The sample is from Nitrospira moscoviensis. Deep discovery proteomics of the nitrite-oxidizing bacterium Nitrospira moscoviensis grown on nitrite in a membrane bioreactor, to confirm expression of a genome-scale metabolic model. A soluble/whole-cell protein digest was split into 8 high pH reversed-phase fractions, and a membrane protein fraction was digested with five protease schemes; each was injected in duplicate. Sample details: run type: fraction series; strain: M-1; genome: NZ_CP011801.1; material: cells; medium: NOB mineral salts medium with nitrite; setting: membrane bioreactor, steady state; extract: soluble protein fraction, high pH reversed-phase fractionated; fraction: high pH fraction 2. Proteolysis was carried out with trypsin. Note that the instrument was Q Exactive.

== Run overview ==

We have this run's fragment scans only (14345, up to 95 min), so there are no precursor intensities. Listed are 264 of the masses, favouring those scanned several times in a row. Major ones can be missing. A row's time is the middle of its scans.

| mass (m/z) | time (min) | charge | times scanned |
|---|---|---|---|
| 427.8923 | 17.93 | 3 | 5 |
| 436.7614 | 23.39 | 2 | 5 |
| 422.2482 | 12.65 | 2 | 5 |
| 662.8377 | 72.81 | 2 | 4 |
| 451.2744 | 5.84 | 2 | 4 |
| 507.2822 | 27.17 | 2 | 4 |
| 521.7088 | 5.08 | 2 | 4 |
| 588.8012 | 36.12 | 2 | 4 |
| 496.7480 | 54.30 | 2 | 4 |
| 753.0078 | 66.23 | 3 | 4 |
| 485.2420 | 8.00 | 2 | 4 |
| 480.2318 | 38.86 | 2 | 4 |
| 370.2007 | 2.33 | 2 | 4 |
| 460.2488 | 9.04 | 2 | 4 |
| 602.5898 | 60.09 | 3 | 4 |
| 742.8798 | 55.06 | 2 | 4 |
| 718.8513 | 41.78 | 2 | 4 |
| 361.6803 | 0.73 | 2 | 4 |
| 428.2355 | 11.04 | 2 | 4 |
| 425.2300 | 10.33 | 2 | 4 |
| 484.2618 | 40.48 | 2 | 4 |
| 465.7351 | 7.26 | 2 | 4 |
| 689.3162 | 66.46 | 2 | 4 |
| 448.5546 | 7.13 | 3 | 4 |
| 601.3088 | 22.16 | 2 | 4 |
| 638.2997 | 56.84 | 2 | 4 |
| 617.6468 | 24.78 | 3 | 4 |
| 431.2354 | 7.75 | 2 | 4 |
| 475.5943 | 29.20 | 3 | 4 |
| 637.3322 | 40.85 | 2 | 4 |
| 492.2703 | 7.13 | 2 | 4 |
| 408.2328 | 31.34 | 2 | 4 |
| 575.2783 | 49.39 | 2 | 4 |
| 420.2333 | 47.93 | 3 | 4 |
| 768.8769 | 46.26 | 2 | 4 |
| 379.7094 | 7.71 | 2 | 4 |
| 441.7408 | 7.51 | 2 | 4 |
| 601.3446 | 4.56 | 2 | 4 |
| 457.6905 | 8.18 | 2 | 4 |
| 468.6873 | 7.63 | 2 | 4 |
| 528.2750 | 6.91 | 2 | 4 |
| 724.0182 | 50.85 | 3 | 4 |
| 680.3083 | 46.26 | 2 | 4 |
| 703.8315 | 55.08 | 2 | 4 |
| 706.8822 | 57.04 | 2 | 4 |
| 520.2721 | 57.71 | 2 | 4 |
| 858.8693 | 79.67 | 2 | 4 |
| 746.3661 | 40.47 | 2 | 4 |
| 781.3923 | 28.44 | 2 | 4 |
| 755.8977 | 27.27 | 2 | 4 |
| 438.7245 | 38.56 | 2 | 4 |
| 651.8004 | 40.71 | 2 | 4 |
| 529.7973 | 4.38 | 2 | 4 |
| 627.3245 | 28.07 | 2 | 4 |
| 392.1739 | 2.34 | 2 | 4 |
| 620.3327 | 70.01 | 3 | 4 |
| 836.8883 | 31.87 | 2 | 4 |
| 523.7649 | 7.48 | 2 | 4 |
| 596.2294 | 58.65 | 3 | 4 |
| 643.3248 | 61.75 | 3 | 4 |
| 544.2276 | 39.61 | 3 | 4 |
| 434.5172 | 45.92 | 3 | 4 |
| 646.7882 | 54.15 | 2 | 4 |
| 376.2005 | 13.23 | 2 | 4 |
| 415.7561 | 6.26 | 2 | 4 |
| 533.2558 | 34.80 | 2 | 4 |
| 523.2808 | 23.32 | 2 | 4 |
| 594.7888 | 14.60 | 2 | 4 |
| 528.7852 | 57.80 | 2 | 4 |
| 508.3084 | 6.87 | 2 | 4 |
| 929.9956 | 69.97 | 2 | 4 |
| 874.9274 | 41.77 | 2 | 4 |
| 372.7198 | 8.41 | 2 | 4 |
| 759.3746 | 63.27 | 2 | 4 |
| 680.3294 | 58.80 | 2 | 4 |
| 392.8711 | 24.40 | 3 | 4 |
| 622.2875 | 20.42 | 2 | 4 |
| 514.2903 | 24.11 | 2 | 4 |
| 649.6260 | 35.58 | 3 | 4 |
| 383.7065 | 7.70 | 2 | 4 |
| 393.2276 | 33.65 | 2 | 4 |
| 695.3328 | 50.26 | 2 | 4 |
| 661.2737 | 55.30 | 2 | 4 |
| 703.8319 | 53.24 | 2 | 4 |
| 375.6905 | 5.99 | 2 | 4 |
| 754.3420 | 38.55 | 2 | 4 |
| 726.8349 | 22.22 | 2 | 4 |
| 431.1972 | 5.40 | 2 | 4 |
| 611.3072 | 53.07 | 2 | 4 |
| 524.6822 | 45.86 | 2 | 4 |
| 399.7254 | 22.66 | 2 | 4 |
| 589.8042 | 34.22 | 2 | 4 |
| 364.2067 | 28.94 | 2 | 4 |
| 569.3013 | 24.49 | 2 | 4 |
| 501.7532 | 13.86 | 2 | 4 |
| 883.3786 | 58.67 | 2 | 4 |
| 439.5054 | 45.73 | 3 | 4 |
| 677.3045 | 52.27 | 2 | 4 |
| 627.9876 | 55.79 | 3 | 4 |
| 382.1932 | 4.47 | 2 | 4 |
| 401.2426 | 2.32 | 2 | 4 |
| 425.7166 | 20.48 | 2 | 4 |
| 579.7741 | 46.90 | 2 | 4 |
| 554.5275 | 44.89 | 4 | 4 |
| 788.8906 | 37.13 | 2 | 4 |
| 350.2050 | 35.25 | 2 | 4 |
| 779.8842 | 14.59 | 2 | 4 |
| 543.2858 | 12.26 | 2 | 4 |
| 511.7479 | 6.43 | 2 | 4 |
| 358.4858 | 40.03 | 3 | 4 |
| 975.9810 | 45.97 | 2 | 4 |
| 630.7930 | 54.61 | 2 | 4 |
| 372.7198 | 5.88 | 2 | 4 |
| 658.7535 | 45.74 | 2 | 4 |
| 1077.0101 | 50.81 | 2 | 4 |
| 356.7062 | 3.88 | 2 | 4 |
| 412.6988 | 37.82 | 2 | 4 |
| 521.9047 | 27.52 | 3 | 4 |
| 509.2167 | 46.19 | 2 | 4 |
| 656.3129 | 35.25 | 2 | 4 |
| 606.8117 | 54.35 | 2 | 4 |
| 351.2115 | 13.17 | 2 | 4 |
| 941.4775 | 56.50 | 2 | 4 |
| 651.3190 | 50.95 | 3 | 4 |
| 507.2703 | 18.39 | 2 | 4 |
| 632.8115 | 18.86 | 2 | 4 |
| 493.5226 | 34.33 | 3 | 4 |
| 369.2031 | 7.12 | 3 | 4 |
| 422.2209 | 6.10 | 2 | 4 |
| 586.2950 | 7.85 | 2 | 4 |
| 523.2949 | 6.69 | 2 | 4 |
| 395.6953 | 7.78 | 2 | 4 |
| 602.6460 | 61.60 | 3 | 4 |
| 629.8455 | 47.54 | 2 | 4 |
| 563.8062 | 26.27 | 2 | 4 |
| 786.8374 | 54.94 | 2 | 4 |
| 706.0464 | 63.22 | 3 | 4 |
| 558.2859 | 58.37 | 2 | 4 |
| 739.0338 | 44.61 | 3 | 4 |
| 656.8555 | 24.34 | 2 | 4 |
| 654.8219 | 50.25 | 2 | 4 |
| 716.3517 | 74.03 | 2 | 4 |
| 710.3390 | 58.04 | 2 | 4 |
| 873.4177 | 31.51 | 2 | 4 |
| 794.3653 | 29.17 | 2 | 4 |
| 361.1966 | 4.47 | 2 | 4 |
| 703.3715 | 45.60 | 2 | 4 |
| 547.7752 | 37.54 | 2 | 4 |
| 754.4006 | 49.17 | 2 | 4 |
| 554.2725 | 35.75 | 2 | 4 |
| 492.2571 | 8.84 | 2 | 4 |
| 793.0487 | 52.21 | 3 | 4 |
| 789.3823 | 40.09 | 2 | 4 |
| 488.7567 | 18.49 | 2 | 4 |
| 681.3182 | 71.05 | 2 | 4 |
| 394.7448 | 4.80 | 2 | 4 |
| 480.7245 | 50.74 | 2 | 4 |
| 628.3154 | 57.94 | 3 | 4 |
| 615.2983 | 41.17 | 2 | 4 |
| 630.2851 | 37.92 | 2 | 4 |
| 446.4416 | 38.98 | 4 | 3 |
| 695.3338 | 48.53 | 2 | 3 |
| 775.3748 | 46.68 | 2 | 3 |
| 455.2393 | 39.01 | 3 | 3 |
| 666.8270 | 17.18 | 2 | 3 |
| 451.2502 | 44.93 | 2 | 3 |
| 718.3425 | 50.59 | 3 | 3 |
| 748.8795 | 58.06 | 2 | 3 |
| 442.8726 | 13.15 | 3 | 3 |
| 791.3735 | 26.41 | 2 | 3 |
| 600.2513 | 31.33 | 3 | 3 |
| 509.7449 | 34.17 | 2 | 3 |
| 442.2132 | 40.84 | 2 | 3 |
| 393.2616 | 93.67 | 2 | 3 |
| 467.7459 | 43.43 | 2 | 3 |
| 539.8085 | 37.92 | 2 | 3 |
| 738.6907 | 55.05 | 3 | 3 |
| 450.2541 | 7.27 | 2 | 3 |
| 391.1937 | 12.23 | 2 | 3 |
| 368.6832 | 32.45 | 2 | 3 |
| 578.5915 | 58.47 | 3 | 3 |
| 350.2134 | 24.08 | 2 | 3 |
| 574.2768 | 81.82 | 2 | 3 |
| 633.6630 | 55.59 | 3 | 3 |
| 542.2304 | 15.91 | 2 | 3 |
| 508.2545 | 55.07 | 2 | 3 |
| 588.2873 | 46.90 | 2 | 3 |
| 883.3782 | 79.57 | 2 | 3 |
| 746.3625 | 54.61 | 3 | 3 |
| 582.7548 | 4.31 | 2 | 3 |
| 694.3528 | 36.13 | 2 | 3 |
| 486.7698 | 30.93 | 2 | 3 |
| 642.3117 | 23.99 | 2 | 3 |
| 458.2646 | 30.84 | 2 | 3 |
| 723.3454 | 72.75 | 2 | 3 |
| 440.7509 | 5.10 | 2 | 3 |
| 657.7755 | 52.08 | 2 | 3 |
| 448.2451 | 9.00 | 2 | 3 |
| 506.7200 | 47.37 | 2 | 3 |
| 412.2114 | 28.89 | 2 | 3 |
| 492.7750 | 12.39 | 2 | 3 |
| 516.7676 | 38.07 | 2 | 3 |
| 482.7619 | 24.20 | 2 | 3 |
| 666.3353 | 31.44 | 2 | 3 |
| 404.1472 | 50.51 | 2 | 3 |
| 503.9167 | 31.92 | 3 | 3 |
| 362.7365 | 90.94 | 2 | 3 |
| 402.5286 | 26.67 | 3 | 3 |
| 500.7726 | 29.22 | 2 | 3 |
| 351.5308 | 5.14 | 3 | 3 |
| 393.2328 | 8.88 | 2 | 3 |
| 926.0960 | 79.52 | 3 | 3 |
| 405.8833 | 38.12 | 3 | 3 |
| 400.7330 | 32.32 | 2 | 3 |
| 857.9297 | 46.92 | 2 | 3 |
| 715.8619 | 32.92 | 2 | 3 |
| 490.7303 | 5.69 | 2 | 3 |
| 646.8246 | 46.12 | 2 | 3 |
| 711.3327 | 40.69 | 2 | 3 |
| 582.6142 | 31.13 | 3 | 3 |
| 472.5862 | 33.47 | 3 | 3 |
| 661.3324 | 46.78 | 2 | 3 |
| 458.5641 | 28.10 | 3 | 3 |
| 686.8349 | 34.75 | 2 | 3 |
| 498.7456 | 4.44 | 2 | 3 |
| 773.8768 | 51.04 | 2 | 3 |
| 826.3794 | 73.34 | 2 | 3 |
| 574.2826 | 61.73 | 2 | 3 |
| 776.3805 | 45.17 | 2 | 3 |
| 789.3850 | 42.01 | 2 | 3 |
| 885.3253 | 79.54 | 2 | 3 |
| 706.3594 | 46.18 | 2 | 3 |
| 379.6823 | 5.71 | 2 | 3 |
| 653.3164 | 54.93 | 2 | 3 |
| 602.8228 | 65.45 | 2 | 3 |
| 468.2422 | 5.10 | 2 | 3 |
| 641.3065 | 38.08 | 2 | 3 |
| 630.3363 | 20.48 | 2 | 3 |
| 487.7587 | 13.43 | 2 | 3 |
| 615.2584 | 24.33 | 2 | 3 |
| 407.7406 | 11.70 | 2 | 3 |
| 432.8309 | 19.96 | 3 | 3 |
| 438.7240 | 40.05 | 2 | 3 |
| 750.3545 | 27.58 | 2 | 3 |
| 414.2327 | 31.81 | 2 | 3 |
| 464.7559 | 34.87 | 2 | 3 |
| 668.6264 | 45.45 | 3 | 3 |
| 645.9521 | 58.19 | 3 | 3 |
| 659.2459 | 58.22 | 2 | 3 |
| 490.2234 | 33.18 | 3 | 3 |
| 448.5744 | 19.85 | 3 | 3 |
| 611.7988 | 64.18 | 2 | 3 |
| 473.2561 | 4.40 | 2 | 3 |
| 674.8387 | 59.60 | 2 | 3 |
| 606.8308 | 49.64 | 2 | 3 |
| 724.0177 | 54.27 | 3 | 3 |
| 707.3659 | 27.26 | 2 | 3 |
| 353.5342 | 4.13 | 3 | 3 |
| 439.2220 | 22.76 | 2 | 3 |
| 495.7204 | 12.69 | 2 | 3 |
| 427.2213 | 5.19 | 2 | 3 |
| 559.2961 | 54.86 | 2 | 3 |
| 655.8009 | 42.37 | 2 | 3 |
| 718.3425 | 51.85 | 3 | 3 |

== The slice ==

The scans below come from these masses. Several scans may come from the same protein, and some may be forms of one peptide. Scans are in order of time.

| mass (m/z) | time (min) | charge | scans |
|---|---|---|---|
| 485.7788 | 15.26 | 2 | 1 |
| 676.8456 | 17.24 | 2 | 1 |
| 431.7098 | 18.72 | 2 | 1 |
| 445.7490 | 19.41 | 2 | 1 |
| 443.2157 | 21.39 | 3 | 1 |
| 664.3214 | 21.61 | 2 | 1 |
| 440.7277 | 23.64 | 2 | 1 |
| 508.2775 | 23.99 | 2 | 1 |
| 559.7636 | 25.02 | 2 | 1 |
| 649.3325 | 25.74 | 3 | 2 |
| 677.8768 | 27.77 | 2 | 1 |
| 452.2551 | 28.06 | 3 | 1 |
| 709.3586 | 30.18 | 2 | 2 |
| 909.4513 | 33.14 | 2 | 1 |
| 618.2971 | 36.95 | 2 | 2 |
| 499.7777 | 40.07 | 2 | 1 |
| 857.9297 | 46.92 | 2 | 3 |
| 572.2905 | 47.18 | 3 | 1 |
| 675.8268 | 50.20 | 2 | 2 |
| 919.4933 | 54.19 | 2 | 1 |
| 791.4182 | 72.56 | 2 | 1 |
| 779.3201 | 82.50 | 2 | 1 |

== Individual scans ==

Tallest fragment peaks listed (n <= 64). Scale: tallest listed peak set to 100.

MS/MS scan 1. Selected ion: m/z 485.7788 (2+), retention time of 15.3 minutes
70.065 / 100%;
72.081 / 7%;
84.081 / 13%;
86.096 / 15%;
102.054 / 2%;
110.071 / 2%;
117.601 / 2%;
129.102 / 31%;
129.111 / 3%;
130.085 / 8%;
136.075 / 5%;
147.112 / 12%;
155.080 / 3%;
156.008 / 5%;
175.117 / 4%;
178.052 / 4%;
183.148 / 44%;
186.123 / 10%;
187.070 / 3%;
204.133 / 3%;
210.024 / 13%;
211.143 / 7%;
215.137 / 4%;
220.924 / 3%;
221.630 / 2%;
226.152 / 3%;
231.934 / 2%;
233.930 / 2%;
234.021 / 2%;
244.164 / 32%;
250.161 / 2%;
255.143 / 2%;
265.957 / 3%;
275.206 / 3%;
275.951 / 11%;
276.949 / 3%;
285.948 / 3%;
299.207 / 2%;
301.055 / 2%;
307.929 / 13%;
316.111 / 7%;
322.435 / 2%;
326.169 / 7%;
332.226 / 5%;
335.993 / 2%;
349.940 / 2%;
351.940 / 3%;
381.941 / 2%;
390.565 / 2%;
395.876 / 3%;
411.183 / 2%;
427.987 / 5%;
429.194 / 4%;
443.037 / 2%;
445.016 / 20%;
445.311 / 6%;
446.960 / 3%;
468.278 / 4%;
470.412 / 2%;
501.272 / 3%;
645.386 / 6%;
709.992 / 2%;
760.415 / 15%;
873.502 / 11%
Candidates:
  PLDAELGKK	99%
Source protein: Uncharacterized protein (NITMOv2_1415, A0A0K2GB78)
Peak identities:
imm(P)	70.065
a2	183.148
y1-H2O	129.102
imm(L/I)	86.096
y7	760.415
imm(K-NH3)	84.081
y1	147.112
y8	873.502
int(GK)	186.123
y1-NH3	130.085
b2	211.143
b3	326.169
int(DAE)	316.111
y6	645.386
y4	445.311
y3	332.226
int(LDAE)	429.194
y2	275.206
int(DA)	187.070
int(LGK)	299.207
imm(E)	102.054

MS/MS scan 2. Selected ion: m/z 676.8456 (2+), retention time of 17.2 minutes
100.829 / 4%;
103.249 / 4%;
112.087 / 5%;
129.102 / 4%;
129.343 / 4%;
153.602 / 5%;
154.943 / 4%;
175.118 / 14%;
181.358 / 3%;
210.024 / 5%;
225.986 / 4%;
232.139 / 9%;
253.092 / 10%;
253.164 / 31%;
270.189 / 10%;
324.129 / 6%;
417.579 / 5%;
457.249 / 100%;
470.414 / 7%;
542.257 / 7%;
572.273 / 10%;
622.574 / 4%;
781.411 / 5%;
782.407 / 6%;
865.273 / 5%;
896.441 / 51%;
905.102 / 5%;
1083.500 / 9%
Candidates:
  IRPTTPDDPQGR	90%
Source protein: Uncharacterized protein (NITMOv2_0005, A0A0K2G6I1)
Peak identities:
y4	457.249
b8	896.441
b2-NH3	253.164
y1	175.118
y5	572.273
b2	270.189
y2	232.139
y10	1083.500
y10++	542.257
b7	781.411
imm(R-NH3)	112.087

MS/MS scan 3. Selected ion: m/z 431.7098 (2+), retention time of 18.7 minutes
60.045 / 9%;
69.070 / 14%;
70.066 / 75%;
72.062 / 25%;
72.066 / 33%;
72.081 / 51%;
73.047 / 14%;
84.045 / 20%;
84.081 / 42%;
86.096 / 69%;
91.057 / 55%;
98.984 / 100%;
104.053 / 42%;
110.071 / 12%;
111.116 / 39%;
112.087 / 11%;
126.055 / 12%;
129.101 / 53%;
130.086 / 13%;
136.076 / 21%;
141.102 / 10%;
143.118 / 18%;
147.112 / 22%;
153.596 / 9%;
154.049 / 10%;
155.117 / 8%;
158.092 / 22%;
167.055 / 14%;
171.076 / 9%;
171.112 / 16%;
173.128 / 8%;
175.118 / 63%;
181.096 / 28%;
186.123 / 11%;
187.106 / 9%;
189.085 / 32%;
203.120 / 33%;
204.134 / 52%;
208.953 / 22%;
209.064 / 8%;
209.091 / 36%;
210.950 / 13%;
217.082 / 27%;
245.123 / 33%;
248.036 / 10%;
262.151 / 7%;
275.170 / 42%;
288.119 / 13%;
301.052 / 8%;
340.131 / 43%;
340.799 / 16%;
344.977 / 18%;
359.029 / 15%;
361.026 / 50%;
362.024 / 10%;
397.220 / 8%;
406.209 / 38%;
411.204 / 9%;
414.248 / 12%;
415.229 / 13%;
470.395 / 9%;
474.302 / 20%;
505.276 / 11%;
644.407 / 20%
Candidates:
  EPMVMAGK	99%
Source protein: 1-deoxy-D-xylulose 5-phosphate reductoisomerase (dxr, A0A0K2GA35)
Peak identities:
imm(P)	70.066
y1-H2O	129.101
y2	204.134
imm(V)	72.081
b3-H2O	340.131
imm(M)	104.053
imm(K-NH3)	84.081
y3	275.170
y4	406.209
b2-H2O	209.091
y1	147.112
imm(E-H2O)	84.045
y1-NH3	130.086
y2-H2O	186.123
y5	505.276
y2-NH3	187.106

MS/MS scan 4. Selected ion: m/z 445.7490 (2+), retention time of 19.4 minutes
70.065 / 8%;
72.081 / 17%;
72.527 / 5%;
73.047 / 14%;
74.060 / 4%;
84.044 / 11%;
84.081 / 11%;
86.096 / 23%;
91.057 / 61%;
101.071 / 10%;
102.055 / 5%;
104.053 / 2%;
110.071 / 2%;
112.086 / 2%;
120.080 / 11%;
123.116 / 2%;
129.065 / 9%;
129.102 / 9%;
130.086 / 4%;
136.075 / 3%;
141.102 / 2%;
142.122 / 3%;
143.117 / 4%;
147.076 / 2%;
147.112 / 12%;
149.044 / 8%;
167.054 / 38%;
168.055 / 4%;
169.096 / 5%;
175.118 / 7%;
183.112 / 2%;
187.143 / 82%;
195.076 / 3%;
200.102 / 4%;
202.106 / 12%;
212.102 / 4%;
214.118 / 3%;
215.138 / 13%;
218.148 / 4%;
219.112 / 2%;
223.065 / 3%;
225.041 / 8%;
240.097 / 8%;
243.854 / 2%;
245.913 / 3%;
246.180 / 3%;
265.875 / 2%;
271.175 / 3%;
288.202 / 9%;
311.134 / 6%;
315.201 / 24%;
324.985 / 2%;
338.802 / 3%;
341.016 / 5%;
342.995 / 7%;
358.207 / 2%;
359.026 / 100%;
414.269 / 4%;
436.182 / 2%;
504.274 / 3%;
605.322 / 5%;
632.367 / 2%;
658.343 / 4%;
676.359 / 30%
Candidates:
  TIATSEIR	99%
Source protein: Putative Amylo-alpha-1,6-glucosidase (NITMOv2_2514, A0A0K2GEB6)
Peak identities:
a2	187.143
y6	676.359
imm(L/I)	86.096
b2	215.138
imm(E-H2O)	84.044
y2	288.202
y1	175.118
imm(E)	102.055
y5	605.322
a1	74.060
y6-H2O	658.343
y4	504.274
y2-NH3	271.175
imm(R-NH3)	112.086

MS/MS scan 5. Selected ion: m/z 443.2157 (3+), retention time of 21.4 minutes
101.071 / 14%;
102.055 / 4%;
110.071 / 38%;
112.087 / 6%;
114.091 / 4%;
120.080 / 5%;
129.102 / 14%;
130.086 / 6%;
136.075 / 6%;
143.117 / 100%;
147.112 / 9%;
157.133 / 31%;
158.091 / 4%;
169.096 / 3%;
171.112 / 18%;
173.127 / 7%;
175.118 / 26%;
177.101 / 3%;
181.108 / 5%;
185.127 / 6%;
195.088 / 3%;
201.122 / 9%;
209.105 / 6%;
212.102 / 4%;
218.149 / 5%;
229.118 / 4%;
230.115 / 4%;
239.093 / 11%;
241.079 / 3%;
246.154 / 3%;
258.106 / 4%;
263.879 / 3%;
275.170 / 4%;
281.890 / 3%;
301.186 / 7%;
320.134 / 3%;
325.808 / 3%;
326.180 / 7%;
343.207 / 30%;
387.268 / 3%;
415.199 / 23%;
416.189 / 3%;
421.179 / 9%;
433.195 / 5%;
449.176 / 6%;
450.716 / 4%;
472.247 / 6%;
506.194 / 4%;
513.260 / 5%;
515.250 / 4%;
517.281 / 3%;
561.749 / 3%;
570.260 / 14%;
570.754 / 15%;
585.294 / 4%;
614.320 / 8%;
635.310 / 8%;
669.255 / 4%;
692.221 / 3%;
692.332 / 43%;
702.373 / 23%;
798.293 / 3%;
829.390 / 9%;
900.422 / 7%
Candidates:
  GLQEAHGYEPAR	99%
Source protein: Uncharacterized protein (NITMOv2_0744, A0A0K2G8B8)
Peak identities:
a2	143.117
y6	692.332
imm(H)	110.071
y3	343.207
y1	175.118
y7++	415.199
b2	171.112
y10-NH3++	570.754
imm(Q)	101.071
y10-H2O++	570.260
y7	829.390
y5	635.310
y8	900.422
y3-NH3	326.180
imm(R-NH3)	112.087
imm(Y)	136.075
y4	472.247
y8++	450.716
y1-NH3	158.091
imm(E)	102.055
int(QE)	258.106
int(PA)	169.096
int(HG)	195.088
y2	246.154

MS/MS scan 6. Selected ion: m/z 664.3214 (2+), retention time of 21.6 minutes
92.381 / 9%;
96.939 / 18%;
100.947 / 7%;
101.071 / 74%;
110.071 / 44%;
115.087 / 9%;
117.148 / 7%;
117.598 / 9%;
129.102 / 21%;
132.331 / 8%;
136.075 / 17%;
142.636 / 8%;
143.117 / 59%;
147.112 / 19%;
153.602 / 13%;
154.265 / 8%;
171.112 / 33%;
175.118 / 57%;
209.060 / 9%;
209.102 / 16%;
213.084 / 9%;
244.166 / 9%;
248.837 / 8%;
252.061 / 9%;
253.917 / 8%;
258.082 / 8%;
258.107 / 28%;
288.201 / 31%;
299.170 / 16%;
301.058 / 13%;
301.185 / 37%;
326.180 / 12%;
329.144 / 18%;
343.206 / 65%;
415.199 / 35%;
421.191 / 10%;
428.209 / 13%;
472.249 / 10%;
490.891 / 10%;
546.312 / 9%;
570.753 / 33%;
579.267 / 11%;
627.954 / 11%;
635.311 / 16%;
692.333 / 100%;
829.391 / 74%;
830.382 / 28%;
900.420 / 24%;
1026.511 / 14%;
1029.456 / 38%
The same neutral mass as scan 5, at another charge and at about the same time. Shared peaks include scan 5's y1, y3, y4, y5, y6, y7, y7++ and y8.
Candidates:
  GLQEAHGYEPAR	99%
Source protein: Uncharacterized protein (NITMOv2_0744, A0A0K2G8B8)
Peak identities:
y6	692.333
imm(Q)	101.071
y7	829.391
y3	343.206
a2	143.117
y1	175.118
imm(H)	110.071
y7++	415.199
y10-NH3++	570.753
b2	171.112
int(QE)	258.107
y8	900.420
int(QEA)	329.144
imm(Y)	136.075
y5	635.311
b3	299.170
int(AH)	209.102
b4	428.209
y3-NH3	326.180
y10++	579.267
y4	472.249

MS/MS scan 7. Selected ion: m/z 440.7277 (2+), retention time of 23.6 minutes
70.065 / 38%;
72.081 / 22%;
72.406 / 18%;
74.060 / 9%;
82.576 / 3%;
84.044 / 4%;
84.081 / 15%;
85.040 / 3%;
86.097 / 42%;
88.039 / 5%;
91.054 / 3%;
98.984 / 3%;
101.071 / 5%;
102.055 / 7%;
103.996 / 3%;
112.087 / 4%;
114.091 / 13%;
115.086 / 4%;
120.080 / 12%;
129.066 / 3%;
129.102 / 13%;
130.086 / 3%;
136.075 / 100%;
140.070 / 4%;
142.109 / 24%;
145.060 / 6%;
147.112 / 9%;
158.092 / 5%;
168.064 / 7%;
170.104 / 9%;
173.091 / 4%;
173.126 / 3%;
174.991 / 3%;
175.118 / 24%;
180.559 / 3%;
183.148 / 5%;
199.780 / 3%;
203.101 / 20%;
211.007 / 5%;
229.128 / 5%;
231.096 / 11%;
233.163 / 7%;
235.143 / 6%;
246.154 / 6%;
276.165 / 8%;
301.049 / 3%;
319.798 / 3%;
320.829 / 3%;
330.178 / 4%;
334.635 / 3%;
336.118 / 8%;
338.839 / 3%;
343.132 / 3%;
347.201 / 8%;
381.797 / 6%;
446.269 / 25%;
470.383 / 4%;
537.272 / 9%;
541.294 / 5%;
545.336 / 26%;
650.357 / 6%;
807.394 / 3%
Candidates:
  DGYVVTAR	95%
Source protein: Putative Serine protease (NITMOv2_1350, A0A0K2G9Z8)
Peak identities:
imm(Y)	136.075
y5	545.336
y4	446.269
y1	175.118
imm(V)	72.081
imm(T)	74.060
b3	336.118
y3	347.201
y2	246.154
a2	145.060
y2-NH3	229.128
y1-NH3	158.092
a1	88.039
y3-NH3	330.178
imm(R-NH3)	112.087

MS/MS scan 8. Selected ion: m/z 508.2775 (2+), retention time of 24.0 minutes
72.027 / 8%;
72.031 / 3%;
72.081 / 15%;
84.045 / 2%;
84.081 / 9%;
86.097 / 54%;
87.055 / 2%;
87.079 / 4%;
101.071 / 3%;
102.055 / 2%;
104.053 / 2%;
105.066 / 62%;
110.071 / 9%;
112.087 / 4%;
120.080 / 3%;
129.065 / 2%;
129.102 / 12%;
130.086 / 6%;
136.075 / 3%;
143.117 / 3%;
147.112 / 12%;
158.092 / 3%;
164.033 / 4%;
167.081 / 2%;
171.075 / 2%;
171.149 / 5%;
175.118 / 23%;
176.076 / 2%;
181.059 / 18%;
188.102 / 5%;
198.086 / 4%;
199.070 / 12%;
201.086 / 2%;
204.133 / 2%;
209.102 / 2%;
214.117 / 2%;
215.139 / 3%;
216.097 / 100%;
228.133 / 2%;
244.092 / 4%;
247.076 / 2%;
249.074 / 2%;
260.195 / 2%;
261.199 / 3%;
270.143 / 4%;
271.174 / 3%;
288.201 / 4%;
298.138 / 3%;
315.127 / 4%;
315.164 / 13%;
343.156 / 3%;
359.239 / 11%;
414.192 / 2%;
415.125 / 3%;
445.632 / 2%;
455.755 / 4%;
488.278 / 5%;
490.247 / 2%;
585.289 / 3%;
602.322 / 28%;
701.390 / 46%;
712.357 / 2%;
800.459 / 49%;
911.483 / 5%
Candidates:
  SQVVNEALR	99%
Source protein: Ribbon-helix-helix protein CopG domain-containing protein (NITMOv2_0938, A0A0K2G9V2)
Peak identities:
b2	216.097
imm(L/I)	86.097
y7	800.459
y6	701.390
y5	602.322
y1	175.118
imm(V)	72.081
b3	315.164
b2-NH3	199.070
y3	359.239
y8-NH3	911.483
a2	188.102
y4	488.278
b2-H2O	198.086
y2	288.201
imm(R-NH3)	112.087
int(NE)	244.092
int(NEA)	315.127
y8-H2O++	455.755
imm(Q)	101.071
b3-NH3	298.138
y2-NH3	271.174
y1-NH3	158.092
int(VN)	214.117
imm(E-H2O)	84.045
int(VNEA)	414.192
imm(N)	87.055
imm(E)	102.055
int(QV)	228.133
int(EA)	201.086

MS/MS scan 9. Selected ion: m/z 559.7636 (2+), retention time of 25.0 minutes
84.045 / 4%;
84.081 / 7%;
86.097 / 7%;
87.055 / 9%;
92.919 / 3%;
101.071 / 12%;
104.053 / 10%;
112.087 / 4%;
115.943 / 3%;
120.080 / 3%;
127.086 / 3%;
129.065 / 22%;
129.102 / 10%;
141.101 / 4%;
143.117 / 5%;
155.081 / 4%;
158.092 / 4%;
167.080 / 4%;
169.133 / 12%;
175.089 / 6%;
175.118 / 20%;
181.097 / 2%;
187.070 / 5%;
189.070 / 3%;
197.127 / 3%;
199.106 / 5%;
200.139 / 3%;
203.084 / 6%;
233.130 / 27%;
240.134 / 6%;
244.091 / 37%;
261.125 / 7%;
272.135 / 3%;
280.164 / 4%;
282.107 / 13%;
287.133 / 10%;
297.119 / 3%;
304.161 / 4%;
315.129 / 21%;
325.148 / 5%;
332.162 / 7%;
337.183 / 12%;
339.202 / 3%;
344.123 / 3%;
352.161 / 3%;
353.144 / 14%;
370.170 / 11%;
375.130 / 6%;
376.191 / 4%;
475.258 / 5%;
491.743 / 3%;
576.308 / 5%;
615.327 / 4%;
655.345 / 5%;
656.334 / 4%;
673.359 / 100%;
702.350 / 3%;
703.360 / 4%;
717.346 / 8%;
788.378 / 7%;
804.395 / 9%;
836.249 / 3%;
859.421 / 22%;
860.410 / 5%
Candidates:
  GADAMPTVSNR	99%
Source protein: Organic solvent tolerance-like N-terminal domain-containing protein (NITMOv2_1236, A0A0K2G9X0)
Peak identities:
y6	673.359
b3	244.091
b2	129.065
b4	315.129
y1	175.118
y6++	337.183
a2	101.071
a4	287.133
imm(M)	104.053
imm(N)	87.055
y7	804.395
int(AM-CO)	175.089
int(AM)	203.084
y6-H2O	655.345
y4	475.258
int(AD)	187.070
int(PT)	199.106
y5	576.308
imm(R-NH3)	112.087
y1-NH3	158.092
y3	376.191
y6-NH3	656.334
y2-NH3	272.135
b4-H2O	297.119
int(PT-H2O)	181.097

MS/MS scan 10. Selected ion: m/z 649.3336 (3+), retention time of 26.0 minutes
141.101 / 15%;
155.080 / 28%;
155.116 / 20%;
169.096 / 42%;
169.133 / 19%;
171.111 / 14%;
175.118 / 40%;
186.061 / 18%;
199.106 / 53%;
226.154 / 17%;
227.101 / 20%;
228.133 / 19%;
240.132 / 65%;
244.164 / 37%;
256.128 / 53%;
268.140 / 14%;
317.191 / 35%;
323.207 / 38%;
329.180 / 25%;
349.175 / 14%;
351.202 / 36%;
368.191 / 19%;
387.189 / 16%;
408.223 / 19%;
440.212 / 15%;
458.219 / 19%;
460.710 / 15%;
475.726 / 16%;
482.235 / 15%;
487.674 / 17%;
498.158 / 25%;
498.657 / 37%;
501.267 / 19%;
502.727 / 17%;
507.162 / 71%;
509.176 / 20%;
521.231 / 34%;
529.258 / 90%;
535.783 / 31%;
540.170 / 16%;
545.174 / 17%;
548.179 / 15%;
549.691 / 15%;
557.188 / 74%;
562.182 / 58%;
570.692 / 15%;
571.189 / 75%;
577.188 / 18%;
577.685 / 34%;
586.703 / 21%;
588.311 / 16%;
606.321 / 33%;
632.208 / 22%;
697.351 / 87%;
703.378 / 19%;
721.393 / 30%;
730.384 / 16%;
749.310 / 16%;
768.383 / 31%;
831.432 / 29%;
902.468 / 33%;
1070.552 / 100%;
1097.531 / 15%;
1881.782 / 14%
Candidates:
  KEEAAPAAQNSKPGPVGPTP	90%
Source protein: Uncharacterized protein (NITMOv2_0744, A0A0K2G8B8)
Peak identities:
b5	529.258
b7	697.351
b2-H2O	240.132
y2-H2O	199.106
b5-H2O++	256.128
int(PGPV)	351.202
y7-H2O	606.321
b8	768.383
y8	721.393
int(PGPVG)	408.223
b4	458.219
a5	501.267
int(PAAQ)	368.191
y8-H2O	703.378
b3	387.189
b4-H2O	440.212
b11	1097.531
int(PAAQN)	482.235
b7++	349.175

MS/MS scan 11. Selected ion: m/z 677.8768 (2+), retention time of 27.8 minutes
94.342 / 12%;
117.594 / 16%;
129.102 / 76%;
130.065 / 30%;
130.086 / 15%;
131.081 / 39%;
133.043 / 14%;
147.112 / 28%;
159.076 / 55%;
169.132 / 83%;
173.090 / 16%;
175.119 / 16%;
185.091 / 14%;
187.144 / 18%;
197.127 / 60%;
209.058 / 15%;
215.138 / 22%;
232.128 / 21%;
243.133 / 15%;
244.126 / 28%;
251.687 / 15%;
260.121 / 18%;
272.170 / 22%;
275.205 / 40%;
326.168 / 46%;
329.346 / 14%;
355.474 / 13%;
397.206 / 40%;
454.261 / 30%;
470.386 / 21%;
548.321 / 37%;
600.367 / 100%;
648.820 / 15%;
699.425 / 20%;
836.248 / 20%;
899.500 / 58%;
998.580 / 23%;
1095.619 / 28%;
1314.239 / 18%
Candidates:
  SATPVEAVPLDKK	99%
Source protein: Uncharacterized protein (NITMOv2_0744, A0A0K2G8B8)
Peak identities:
y5	600.367
y1-H2O	129.102
y8	899.500
b2	159.076
int(PVE)	326.168
int(PVEA)	397.206
y2	275.205
a2	131.081
y10++	548.321
int(PLDK)	454.261
y10	1095.619
y1	147.112
y9	998.580
a3	232.128
y6	699.425
b3	260.121
y1-NH3	130.086

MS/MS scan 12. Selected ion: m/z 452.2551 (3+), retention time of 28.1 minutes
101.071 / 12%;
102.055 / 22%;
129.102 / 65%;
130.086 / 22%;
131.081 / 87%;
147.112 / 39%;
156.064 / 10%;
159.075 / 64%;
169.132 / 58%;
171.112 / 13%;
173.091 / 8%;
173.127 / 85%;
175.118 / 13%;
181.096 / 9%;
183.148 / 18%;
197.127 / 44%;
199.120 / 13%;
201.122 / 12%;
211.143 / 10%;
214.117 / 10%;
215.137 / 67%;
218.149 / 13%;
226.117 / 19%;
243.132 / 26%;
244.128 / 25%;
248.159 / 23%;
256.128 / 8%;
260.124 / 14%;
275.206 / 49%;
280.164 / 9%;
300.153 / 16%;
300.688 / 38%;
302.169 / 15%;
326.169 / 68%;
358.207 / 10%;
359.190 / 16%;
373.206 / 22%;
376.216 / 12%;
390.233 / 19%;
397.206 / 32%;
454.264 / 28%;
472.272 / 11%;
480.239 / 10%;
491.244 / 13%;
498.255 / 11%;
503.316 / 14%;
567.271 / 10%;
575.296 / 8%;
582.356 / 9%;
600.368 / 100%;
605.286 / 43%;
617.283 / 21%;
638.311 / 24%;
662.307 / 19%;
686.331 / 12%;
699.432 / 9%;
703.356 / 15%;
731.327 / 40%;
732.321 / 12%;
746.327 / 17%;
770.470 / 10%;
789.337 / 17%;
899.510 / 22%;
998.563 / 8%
Same neutral mass as scan 11, in a different charge state and at about the same time. Recurring here: scan 11's b2, b3, y1, y2, y5, y6 and y8.
Candidates:
  SATPVEAVPLDKK	99%
Source protein: Uncharacterized protein (NITMOv2_0744, A0A0K2G8B8)
Peak identities:
y5	600.368
a2	131.081
int(PVE)	326.169
y1-H2O	129.102
b2	159.075
y2	275.206
y1	147.112
y5++	300.688
int(PVEA)	397.206
int(PLDK)	454.264
b7-H2O	638.311
imm(E)	102.055
y1-NH3	130.086
y3-NH3	373.206
y8	899.510
y3	390.233
int(VEA)	300.153
y4	503.316
b3	260.124
y7	770.470
b6-H2O	567.271
y5-H2O	582.356
y6	699.432

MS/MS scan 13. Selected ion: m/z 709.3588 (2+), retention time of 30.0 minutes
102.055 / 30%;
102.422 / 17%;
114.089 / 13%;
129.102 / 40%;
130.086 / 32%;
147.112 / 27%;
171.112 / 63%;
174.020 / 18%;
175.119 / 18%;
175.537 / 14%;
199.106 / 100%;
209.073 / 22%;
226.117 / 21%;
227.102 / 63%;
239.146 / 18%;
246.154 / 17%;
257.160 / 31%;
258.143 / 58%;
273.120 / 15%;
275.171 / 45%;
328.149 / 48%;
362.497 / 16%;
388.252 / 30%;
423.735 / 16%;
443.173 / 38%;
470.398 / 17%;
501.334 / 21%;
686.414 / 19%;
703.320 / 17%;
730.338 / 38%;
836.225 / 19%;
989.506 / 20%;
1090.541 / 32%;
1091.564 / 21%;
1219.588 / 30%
Candidates:
  TPETDTSGQLIQK	99%
Source protein: Molybdenum cofactor biosynthesis protein B (moaB, A0A0K2GB33)
Peak identities:
b2	199.106
a2	171.112
int(PE)	227.102
y2-NH3	258.143
b3	328.149
y2	275.171
y1-H2O	129.102
int(PETD)	443.173
y1-NH3	130.086
y2-H2O	257.160
y3	388.252
y11	1219.588
imm(E)	102.055
y1	147.112
y4	501.334
y9	989.506
y6	686.414

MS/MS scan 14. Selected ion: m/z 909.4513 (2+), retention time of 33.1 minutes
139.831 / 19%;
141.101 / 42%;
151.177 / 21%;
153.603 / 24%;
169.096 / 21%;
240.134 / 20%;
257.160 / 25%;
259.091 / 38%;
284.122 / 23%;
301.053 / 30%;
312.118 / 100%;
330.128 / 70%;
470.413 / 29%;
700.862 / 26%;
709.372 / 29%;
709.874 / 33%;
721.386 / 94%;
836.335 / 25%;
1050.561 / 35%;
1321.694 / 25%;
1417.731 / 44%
Compared with scan 10, this peptide measures about 128.09 Da lighter. The peaks in common include that scan's y8. Shifted by that mass: scan 10's b3 to 259.091 (b2 here), b4 to 330.128 (b3 here).
Candidates:
  EEAAPAAQNSKPGPVGPTP	90%
Source protein: Uncharacterized protein (NITMOv2_0744, A0A0K2G8B8)
Peak identities:
b3-H2O	312.118
y8	721.386
b3	330.128
y15	1417.731
int(AP-CO)	141.101
b2	259.091
y11	1050.561
y15++ iso1	709.874
y15++	709.372
y15-NH3++	700.862
int(AP)	169.096
int(AAP)	240.134

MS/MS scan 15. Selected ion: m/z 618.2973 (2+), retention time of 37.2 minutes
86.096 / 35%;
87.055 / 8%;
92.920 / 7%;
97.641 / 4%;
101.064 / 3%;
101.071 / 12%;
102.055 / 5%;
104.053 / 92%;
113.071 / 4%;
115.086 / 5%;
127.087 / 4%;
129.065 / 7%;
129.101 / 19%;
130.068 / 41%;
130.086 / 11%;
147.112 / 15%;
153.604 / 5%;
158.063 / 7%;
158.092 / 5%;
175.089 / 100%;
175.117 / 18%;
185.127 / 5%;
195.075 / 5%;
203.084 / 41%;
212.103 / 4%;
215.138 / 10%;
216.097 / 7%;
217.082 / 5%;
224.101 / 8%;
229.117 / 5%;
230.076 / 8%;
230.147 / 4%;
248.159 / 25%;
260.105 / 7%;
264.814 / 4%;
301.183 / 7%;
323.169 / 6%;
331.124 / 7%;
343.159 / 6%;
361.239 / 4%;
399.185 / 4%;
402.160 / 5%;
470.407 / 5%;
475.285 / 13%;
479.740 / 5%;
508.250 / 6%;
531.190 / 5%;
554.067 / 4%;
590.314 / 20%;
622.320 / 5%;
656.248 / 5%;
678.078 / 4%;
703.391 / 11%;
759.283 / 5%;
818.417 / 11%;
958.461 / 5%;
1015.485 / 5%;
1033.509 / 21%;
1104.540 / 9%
Candidates:
  MAGGTDIDNITK	99%
Source protein: YjbQ family protein (NITMOv2_0798, A0A0K2G8E6)
Peak identities:
a2	175.089
imm(M)	104.053
b2	203.084
imm(L/I)	86.096
y2	248.159
y10	1033.509
y5	590.314
y1-H2O	129.101
y1	147.112
y4	475.285
int(AG-CO)	101.071
y6	703.391
y7	818.417
y1-NH3	130.086
int(IT)	215.138
y11	1104.540
int(DN)	230.076
imm(N)	87.055
int(AG)	129.065
int(GGTD)	331.124
int(GGT)	216.097
b3	260.105
int(IDN)	343.159
y10-H2O++	508.250
int(DI)	229.117
int(TD)	217.082
y9-H2O++	479.740
y2-H2O	230.147
y3	361.239

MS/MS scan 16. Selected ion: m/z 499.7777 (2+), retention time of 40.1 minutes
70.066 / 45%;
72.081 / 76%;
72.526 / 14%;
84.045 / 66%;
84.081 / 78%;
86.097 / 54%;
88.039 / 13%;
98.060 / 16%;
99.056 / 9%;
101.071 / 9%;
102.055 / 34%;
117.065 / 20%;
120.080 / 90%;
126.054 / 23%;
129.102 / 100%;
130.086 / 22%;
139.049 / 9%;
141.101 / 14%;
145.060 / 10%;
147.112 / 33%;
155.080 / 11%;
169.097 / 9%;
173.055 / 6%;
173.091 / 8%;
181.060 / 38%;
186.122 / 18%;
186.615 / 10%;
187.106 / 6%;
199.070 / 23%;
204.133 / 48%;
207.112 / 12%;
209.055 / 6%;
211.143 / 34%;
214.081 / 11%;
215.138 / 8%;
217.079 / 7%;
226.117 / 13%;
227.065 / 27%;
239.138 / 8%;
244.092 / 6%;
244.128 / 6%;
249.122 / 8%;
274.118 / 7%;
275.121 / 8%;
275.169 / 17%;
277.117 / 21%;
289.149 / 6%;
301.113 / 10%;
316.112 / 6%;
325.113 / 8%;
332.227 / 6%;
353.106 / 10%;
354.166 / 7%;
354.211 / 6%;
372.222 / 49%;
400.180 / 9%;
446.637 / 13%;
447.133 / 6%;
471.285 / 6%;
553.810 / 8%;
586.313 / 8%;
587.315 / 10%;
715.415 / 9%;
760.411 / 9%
Candidates:
  (+27.99)-PLDAELGKK	30%
Source protein: Uncharacterized protein (NITMOv2_1415, A0A0K2GB78), if the peptide is right
Peak identities:
y1-H2O	129.102
imm(K-NH3)	84.081
imm(E-H2O)	84.045
imm(L/I)	86.097
imm(P)	70.066
imm(E)	102.055
a2	211.143
y1	147.112
b1	126.054
y1-NH3	130.086
a1	98.060
imm(D)	88.039
y7	760.411
b2	239.138
b3	354.166
y3	332.227

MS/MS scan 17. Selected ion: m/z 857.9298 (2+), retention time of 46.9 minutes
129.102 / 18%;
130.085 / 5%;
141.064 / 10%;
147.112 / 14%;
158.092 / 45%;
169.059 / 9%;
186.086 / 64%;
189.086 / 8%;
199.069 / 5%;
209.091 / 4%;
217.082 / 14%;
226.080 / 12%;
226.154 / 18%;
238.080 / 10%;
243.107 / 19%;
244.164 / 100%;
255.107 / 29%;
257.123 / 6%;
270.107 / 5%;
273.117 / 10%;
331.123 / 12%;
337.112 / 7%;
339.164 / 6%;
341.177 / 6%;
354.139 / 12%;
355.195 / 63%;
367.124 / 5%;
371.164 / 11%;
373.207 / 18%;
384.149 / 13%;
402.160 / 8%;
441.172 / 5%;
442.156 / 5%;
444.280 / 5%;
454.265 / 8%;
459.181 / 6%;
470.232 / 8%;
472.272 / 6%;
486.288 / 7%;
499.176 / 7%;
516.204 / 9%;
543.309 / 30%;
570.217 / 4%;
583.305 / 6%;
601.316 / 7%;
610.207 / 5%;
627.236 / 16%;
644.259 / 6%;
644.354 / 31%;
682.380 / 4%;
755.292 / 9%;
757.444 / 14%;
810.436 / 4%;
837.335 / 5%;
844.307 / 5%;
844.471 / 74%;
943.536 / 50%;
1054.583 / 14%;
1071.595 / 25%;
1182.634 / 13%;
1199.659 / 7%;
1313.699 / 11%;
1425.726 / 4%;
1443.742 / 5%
Candidates:
  NASENQQVSLTGIEPK	99%
Source protein: Putative Lipoprotein, TraT related (NITMOv2_4832, A0A0K2GJR9)
Peak identities:
y2	244.164
y8	844.471
b2	186.086
y3-H2O	355.195
y9	943.536
a2	158.092
y6	644.354
y5	543.309
b3-H2O	255.107
y10	1071.595
int(NQ)	243.107
y1-H2O	129.102
y2-H2O	226.154
y3	373.207
b6-NH3	627.236
y1	147.112
int(SE)	217.082
y7	757.444
y10-NH3	1054.583
b4-H2O	384.149
y11-NH3	1182.634
int(SEN)	331.123
int(NQQ)	371.164
y12	1313.699
b3	273.117
b5	516.204
b2-NH3	169.059
b7-NH3	755.292
int(NQQV)	470.232
b4	402.160
int(SE-CO)	189.086
y11	1199.659
b5-NH3	499.176
y4	486.288
b6	644.259
int(QQ)	257.123
y9++	472.272
int(SENQ)	459.181
int(SE-H2O)	199.069
y1-NH3	130.085
y13-NH3	1425.726

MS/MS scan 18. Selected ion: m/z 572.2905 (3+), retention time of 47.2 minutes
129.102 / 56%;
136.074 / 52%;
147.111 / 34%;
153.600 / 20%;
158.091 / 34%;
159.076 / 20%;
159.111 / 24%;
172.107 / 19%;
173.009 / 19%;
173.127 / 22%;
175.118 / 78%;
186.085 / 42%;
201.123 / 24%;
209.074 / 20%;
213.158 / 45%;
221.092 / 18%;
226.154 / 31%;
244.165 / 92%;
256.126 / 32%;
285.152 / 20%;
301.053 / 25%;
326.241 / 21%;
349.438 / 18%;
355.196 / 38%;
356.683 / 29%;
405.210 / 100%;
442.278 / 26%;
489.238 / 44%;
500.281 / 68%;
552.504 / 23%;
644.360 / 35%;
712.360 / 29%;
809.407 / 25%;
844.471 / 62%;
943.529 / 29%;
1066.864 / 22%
Same neutral mass as scan 17, at another charge and at about the same time. Recurring here: scan 17's b2, y1, y2, y6, y8 and y9.
Candidates:
  NASENQQVSLTGIEPK	90%
Source protein: Putative Lipoprotein, TraT related (NITMOv2_4832, A0A0K2GJR9)
Peak identities:
y2	244.165
y8	844.471
y1-H2O	129.102
b2	186.085
y3-H2O	355.196
y6	644.360
y1	147.111
a2	158.091
y2-H2O	226.154
y9	943.529

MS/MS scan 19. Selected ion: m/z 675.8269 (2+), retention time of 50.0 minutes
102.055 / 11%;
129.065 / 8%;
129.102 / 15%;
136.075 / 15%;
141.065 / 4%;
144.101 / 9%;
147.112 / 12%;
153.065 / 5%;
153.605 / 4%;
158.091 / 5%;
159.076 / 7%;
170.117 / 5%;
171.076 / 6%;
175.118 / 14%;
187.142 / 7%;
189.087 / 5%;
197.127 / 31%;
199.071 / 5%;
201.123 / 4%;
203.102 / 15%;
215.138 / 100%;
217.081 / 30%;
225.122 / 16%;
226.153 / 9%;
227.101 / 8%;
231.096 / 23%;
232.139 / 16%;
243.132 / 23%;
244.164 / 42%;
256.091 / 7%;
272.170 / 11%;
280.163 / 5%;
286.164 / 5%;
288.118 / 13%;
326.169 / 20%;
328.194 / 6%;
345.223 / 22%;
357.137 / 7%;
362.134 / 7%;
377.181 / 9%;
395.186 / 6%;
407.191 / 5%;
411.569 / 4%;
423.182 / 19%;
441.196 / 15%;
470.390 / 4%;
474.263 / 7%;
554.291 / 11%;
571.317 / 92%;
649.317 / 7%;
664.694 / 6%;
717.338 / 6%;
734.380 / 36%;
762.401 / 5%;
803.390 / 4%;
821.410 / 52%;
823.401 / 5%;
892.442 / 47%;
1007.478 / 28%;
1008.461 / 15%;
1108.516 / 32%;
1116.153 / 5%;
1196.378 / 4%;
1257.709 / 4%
Candidates:
  ELTDASYPEIGR	99%
Source protein: Chromosomal replication initiator protein DnaA (dnaA, A0A0K2G696)
Peak identities:
a2	215.138
y5	571.317
y7	821.410
y8	892.442
y6	734.380
y10	1108.516
int(TD)	217.081
y9	1007.478
b2	243.132
y3	345.223
b3-H2O	326.169
y2	232.139
b2-H2O	225.122
b4-H2O	441.196
imm(Y)	136.075
y1	175.118
int(TDA)	288.118
y5-NH3	554.291
a1	102.055
int(PE)	227.101
y4	474.263
int(AS)	159.076
y3-NH3	328.194
y1-NH3	158.091
int(TD-CO)	189.087
int(TD-H2O)	199.071
int(AS-H2O)	141.065

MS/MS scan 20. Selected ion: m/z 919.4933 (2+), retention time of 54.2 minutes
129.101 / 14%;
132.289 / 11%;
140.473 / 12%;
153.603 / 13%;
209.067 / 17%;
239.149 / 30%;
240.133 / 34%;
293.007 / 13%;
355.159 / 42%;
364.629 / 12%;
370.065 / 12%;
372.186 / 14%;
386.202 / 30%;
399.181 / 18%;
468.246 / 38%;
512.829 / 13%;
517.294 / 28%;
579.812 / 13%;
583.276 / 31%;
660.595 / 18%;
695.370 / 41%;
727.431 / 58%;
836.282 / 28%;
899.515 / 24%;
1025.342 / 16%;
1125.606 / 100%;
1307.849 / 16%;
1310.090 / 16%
Candidates:
  QKDLDIPEATPIIQEK	90%
Source protein: Putative Lipoprotein, TraT related (NITMOv2_4832, A0A0K2GJR9)
Peak identities:
y10	1125.606
y6	727.431
b3-NH3	355.159
b6-H2O	695.370
b4-NH3	468.246
b2-NH3	240.133
b5-NH3	583.276
y3-H2O	386.202
b2-H2O	239.149
y4	517.294
y8	899.515
y1-H2O	129.101
b3	372.186

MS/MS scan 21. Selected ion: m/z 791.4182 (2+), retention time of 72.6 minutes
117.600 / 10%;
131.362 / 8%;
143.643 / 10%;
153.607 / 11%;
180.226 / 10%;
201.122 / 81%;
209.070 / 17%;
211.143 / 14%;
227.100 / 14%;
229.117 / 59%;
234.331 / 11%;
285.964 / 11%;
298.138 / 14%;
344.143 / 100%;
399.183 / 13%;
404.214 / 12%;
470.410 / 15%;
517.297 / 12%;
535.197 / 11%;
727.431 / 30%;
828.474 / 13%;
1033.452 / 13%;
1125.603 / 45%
Compared with scan 20, this peptide measures about 256.15 Da lighter. The peaks in common include scan 20's y4, y6 and y10.
Candidates:
  DLDIPEATPIIQEK	99%
Source protein: Putative Lipoprotein, TraT related (NITMOv2_4832, A0A0K2GJR9)
Peak identities:
b3	344.143
a2	201.122
b2	229.117
y10	1125.603
y6	727.431
int(PEA)	298.138
int(PE)	227.100
int(IP)	211.143
y7	828.474
int(PEAT)	399.183
y3	404.214
y4	517.297

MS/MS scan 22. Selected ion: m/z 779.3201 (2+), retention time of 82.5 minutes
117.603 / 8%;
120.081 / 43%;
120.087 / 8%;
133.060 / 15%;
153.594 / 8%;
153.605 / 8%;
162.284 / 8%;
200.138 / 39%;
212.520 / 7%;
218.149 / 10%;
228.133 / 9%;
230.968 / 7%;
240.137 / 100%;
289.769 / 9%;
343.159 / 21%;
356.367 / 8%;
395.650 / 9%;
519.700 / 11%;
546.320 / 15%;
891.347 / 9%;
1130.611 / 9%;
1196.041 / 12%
Candidates: not identified

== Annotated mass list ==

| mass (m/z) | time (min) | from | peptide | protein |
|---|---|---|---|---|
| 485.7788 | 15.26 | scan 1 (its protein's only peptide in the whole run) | PLDAELGKK | Uncharacterized protein (A0A0K2GB78) (rests on one peptide) |
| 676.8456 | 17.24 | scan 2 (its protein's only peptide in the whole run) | IRPTTPDDPQGR | Uncharacterized protein (A0A0K2G6I1) (rests on one peptide) |
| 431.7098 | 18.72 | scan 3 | EPMVMAGK | dxr |
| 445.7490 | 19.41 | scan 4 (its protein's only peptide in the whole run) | TIATSEIR | Putative Amylo-alpha-1,6-glucosidase (A0A0K2GEB6) (rests on one peptide) |
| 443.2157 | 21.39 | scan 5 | GLQEAHGYEPAR | Uncharacterized protein (A0A0K2G8B8) |
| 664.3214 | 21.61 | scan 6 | GLQEAHGYEPAR | Uncharacterized protein (A0A0K2G8B8) |
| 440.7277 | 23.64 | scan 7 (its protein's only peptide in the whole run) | DGYVVTAR | Putative Serine protease (A0A0K2G9Z8) (rests on one peptide) |
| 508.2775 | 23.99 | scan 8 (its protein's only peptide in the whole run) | SQVVNEALR | Ribbon-helix-helix protein CopG domain-containing protein (A0A0K2G9V2) (rests on one peptide) |
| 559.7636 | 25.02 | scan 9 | GADAMPTVSNR | Organic solvent tolerance-like N-terminal domain-containing protein (A0A0K2G9X0) |
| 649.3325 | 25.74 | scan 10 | KEEAAPAAQNSKPGPVGPTP | Uncharacterized protein (A0A0K2G8B8) |
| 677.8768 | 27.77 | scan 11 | SATPVEAVPLDKK | Uncharacterized protein (A0A0K2G8B8) |
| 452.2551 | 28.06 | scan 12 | SATPVEAVPLDKK | Uncharacterized protein (A0A0K2G8B8) |
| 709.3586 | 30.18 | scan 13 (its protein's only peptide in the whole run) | TPETDTSGQLIQK | moaB (rests on one peptide) |
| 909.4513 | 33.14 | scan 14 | EEAAPAAQNSKPGPVGPTP | Uncharacterized protein (A0A0K2G8B8) |
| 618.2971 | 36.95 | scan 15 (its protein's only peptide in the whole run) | MAGGTDIDNITK | YjbQ family protein (A0A0K2G8E6) (rests on one peptide) |
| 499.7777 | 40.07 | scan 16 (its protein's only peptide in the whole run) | (+27.99)-PLDAELGKK (only a guess) | Uncharacterized protein (A0A0K2GB78), if the peptide is right (rests on one peptide) |
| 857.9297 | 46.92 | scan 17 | NASENQQVSLTGIEPK | Putative Lipoprotein, TraT related (A0A0K2GJR9) |
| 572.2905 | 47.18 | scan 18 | NASENQQVSLTGIEPK | Putative Lipoprotein, TraT related (A0A0K2GJR9) |
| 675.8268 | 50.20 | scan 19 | ELTDASYPEIGR | dnaA |
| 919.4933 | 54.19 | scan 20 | QKDLDIPEATPIIQEK | Putative Lipoprotein, TraT related (A0A0K2GJR9) |
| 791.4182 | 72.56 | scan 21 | DLDIPEATPIIQEK | Putative Lipoprotein, TraT related (A0A0K2GJR9) |
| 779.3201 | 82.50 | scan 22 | unlabelled | - |

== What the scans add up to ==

- Scans 5, 6, 10, 11, 12 and 14: 4 peptides of Uncharacterized protein (NITMOv2_0744, A0A0K2G8B8). These scans cover residues 344-356, 557-568 and 647-666 of its 666 residues.
- Scans 17, 18, 20 and 21: 3 peptides of Putative Lipoprotein, TraT related (NITMOv2_4832, A0A0K2GJR9). These scans cover residues 45-60 and 201-216 of its 225 residues.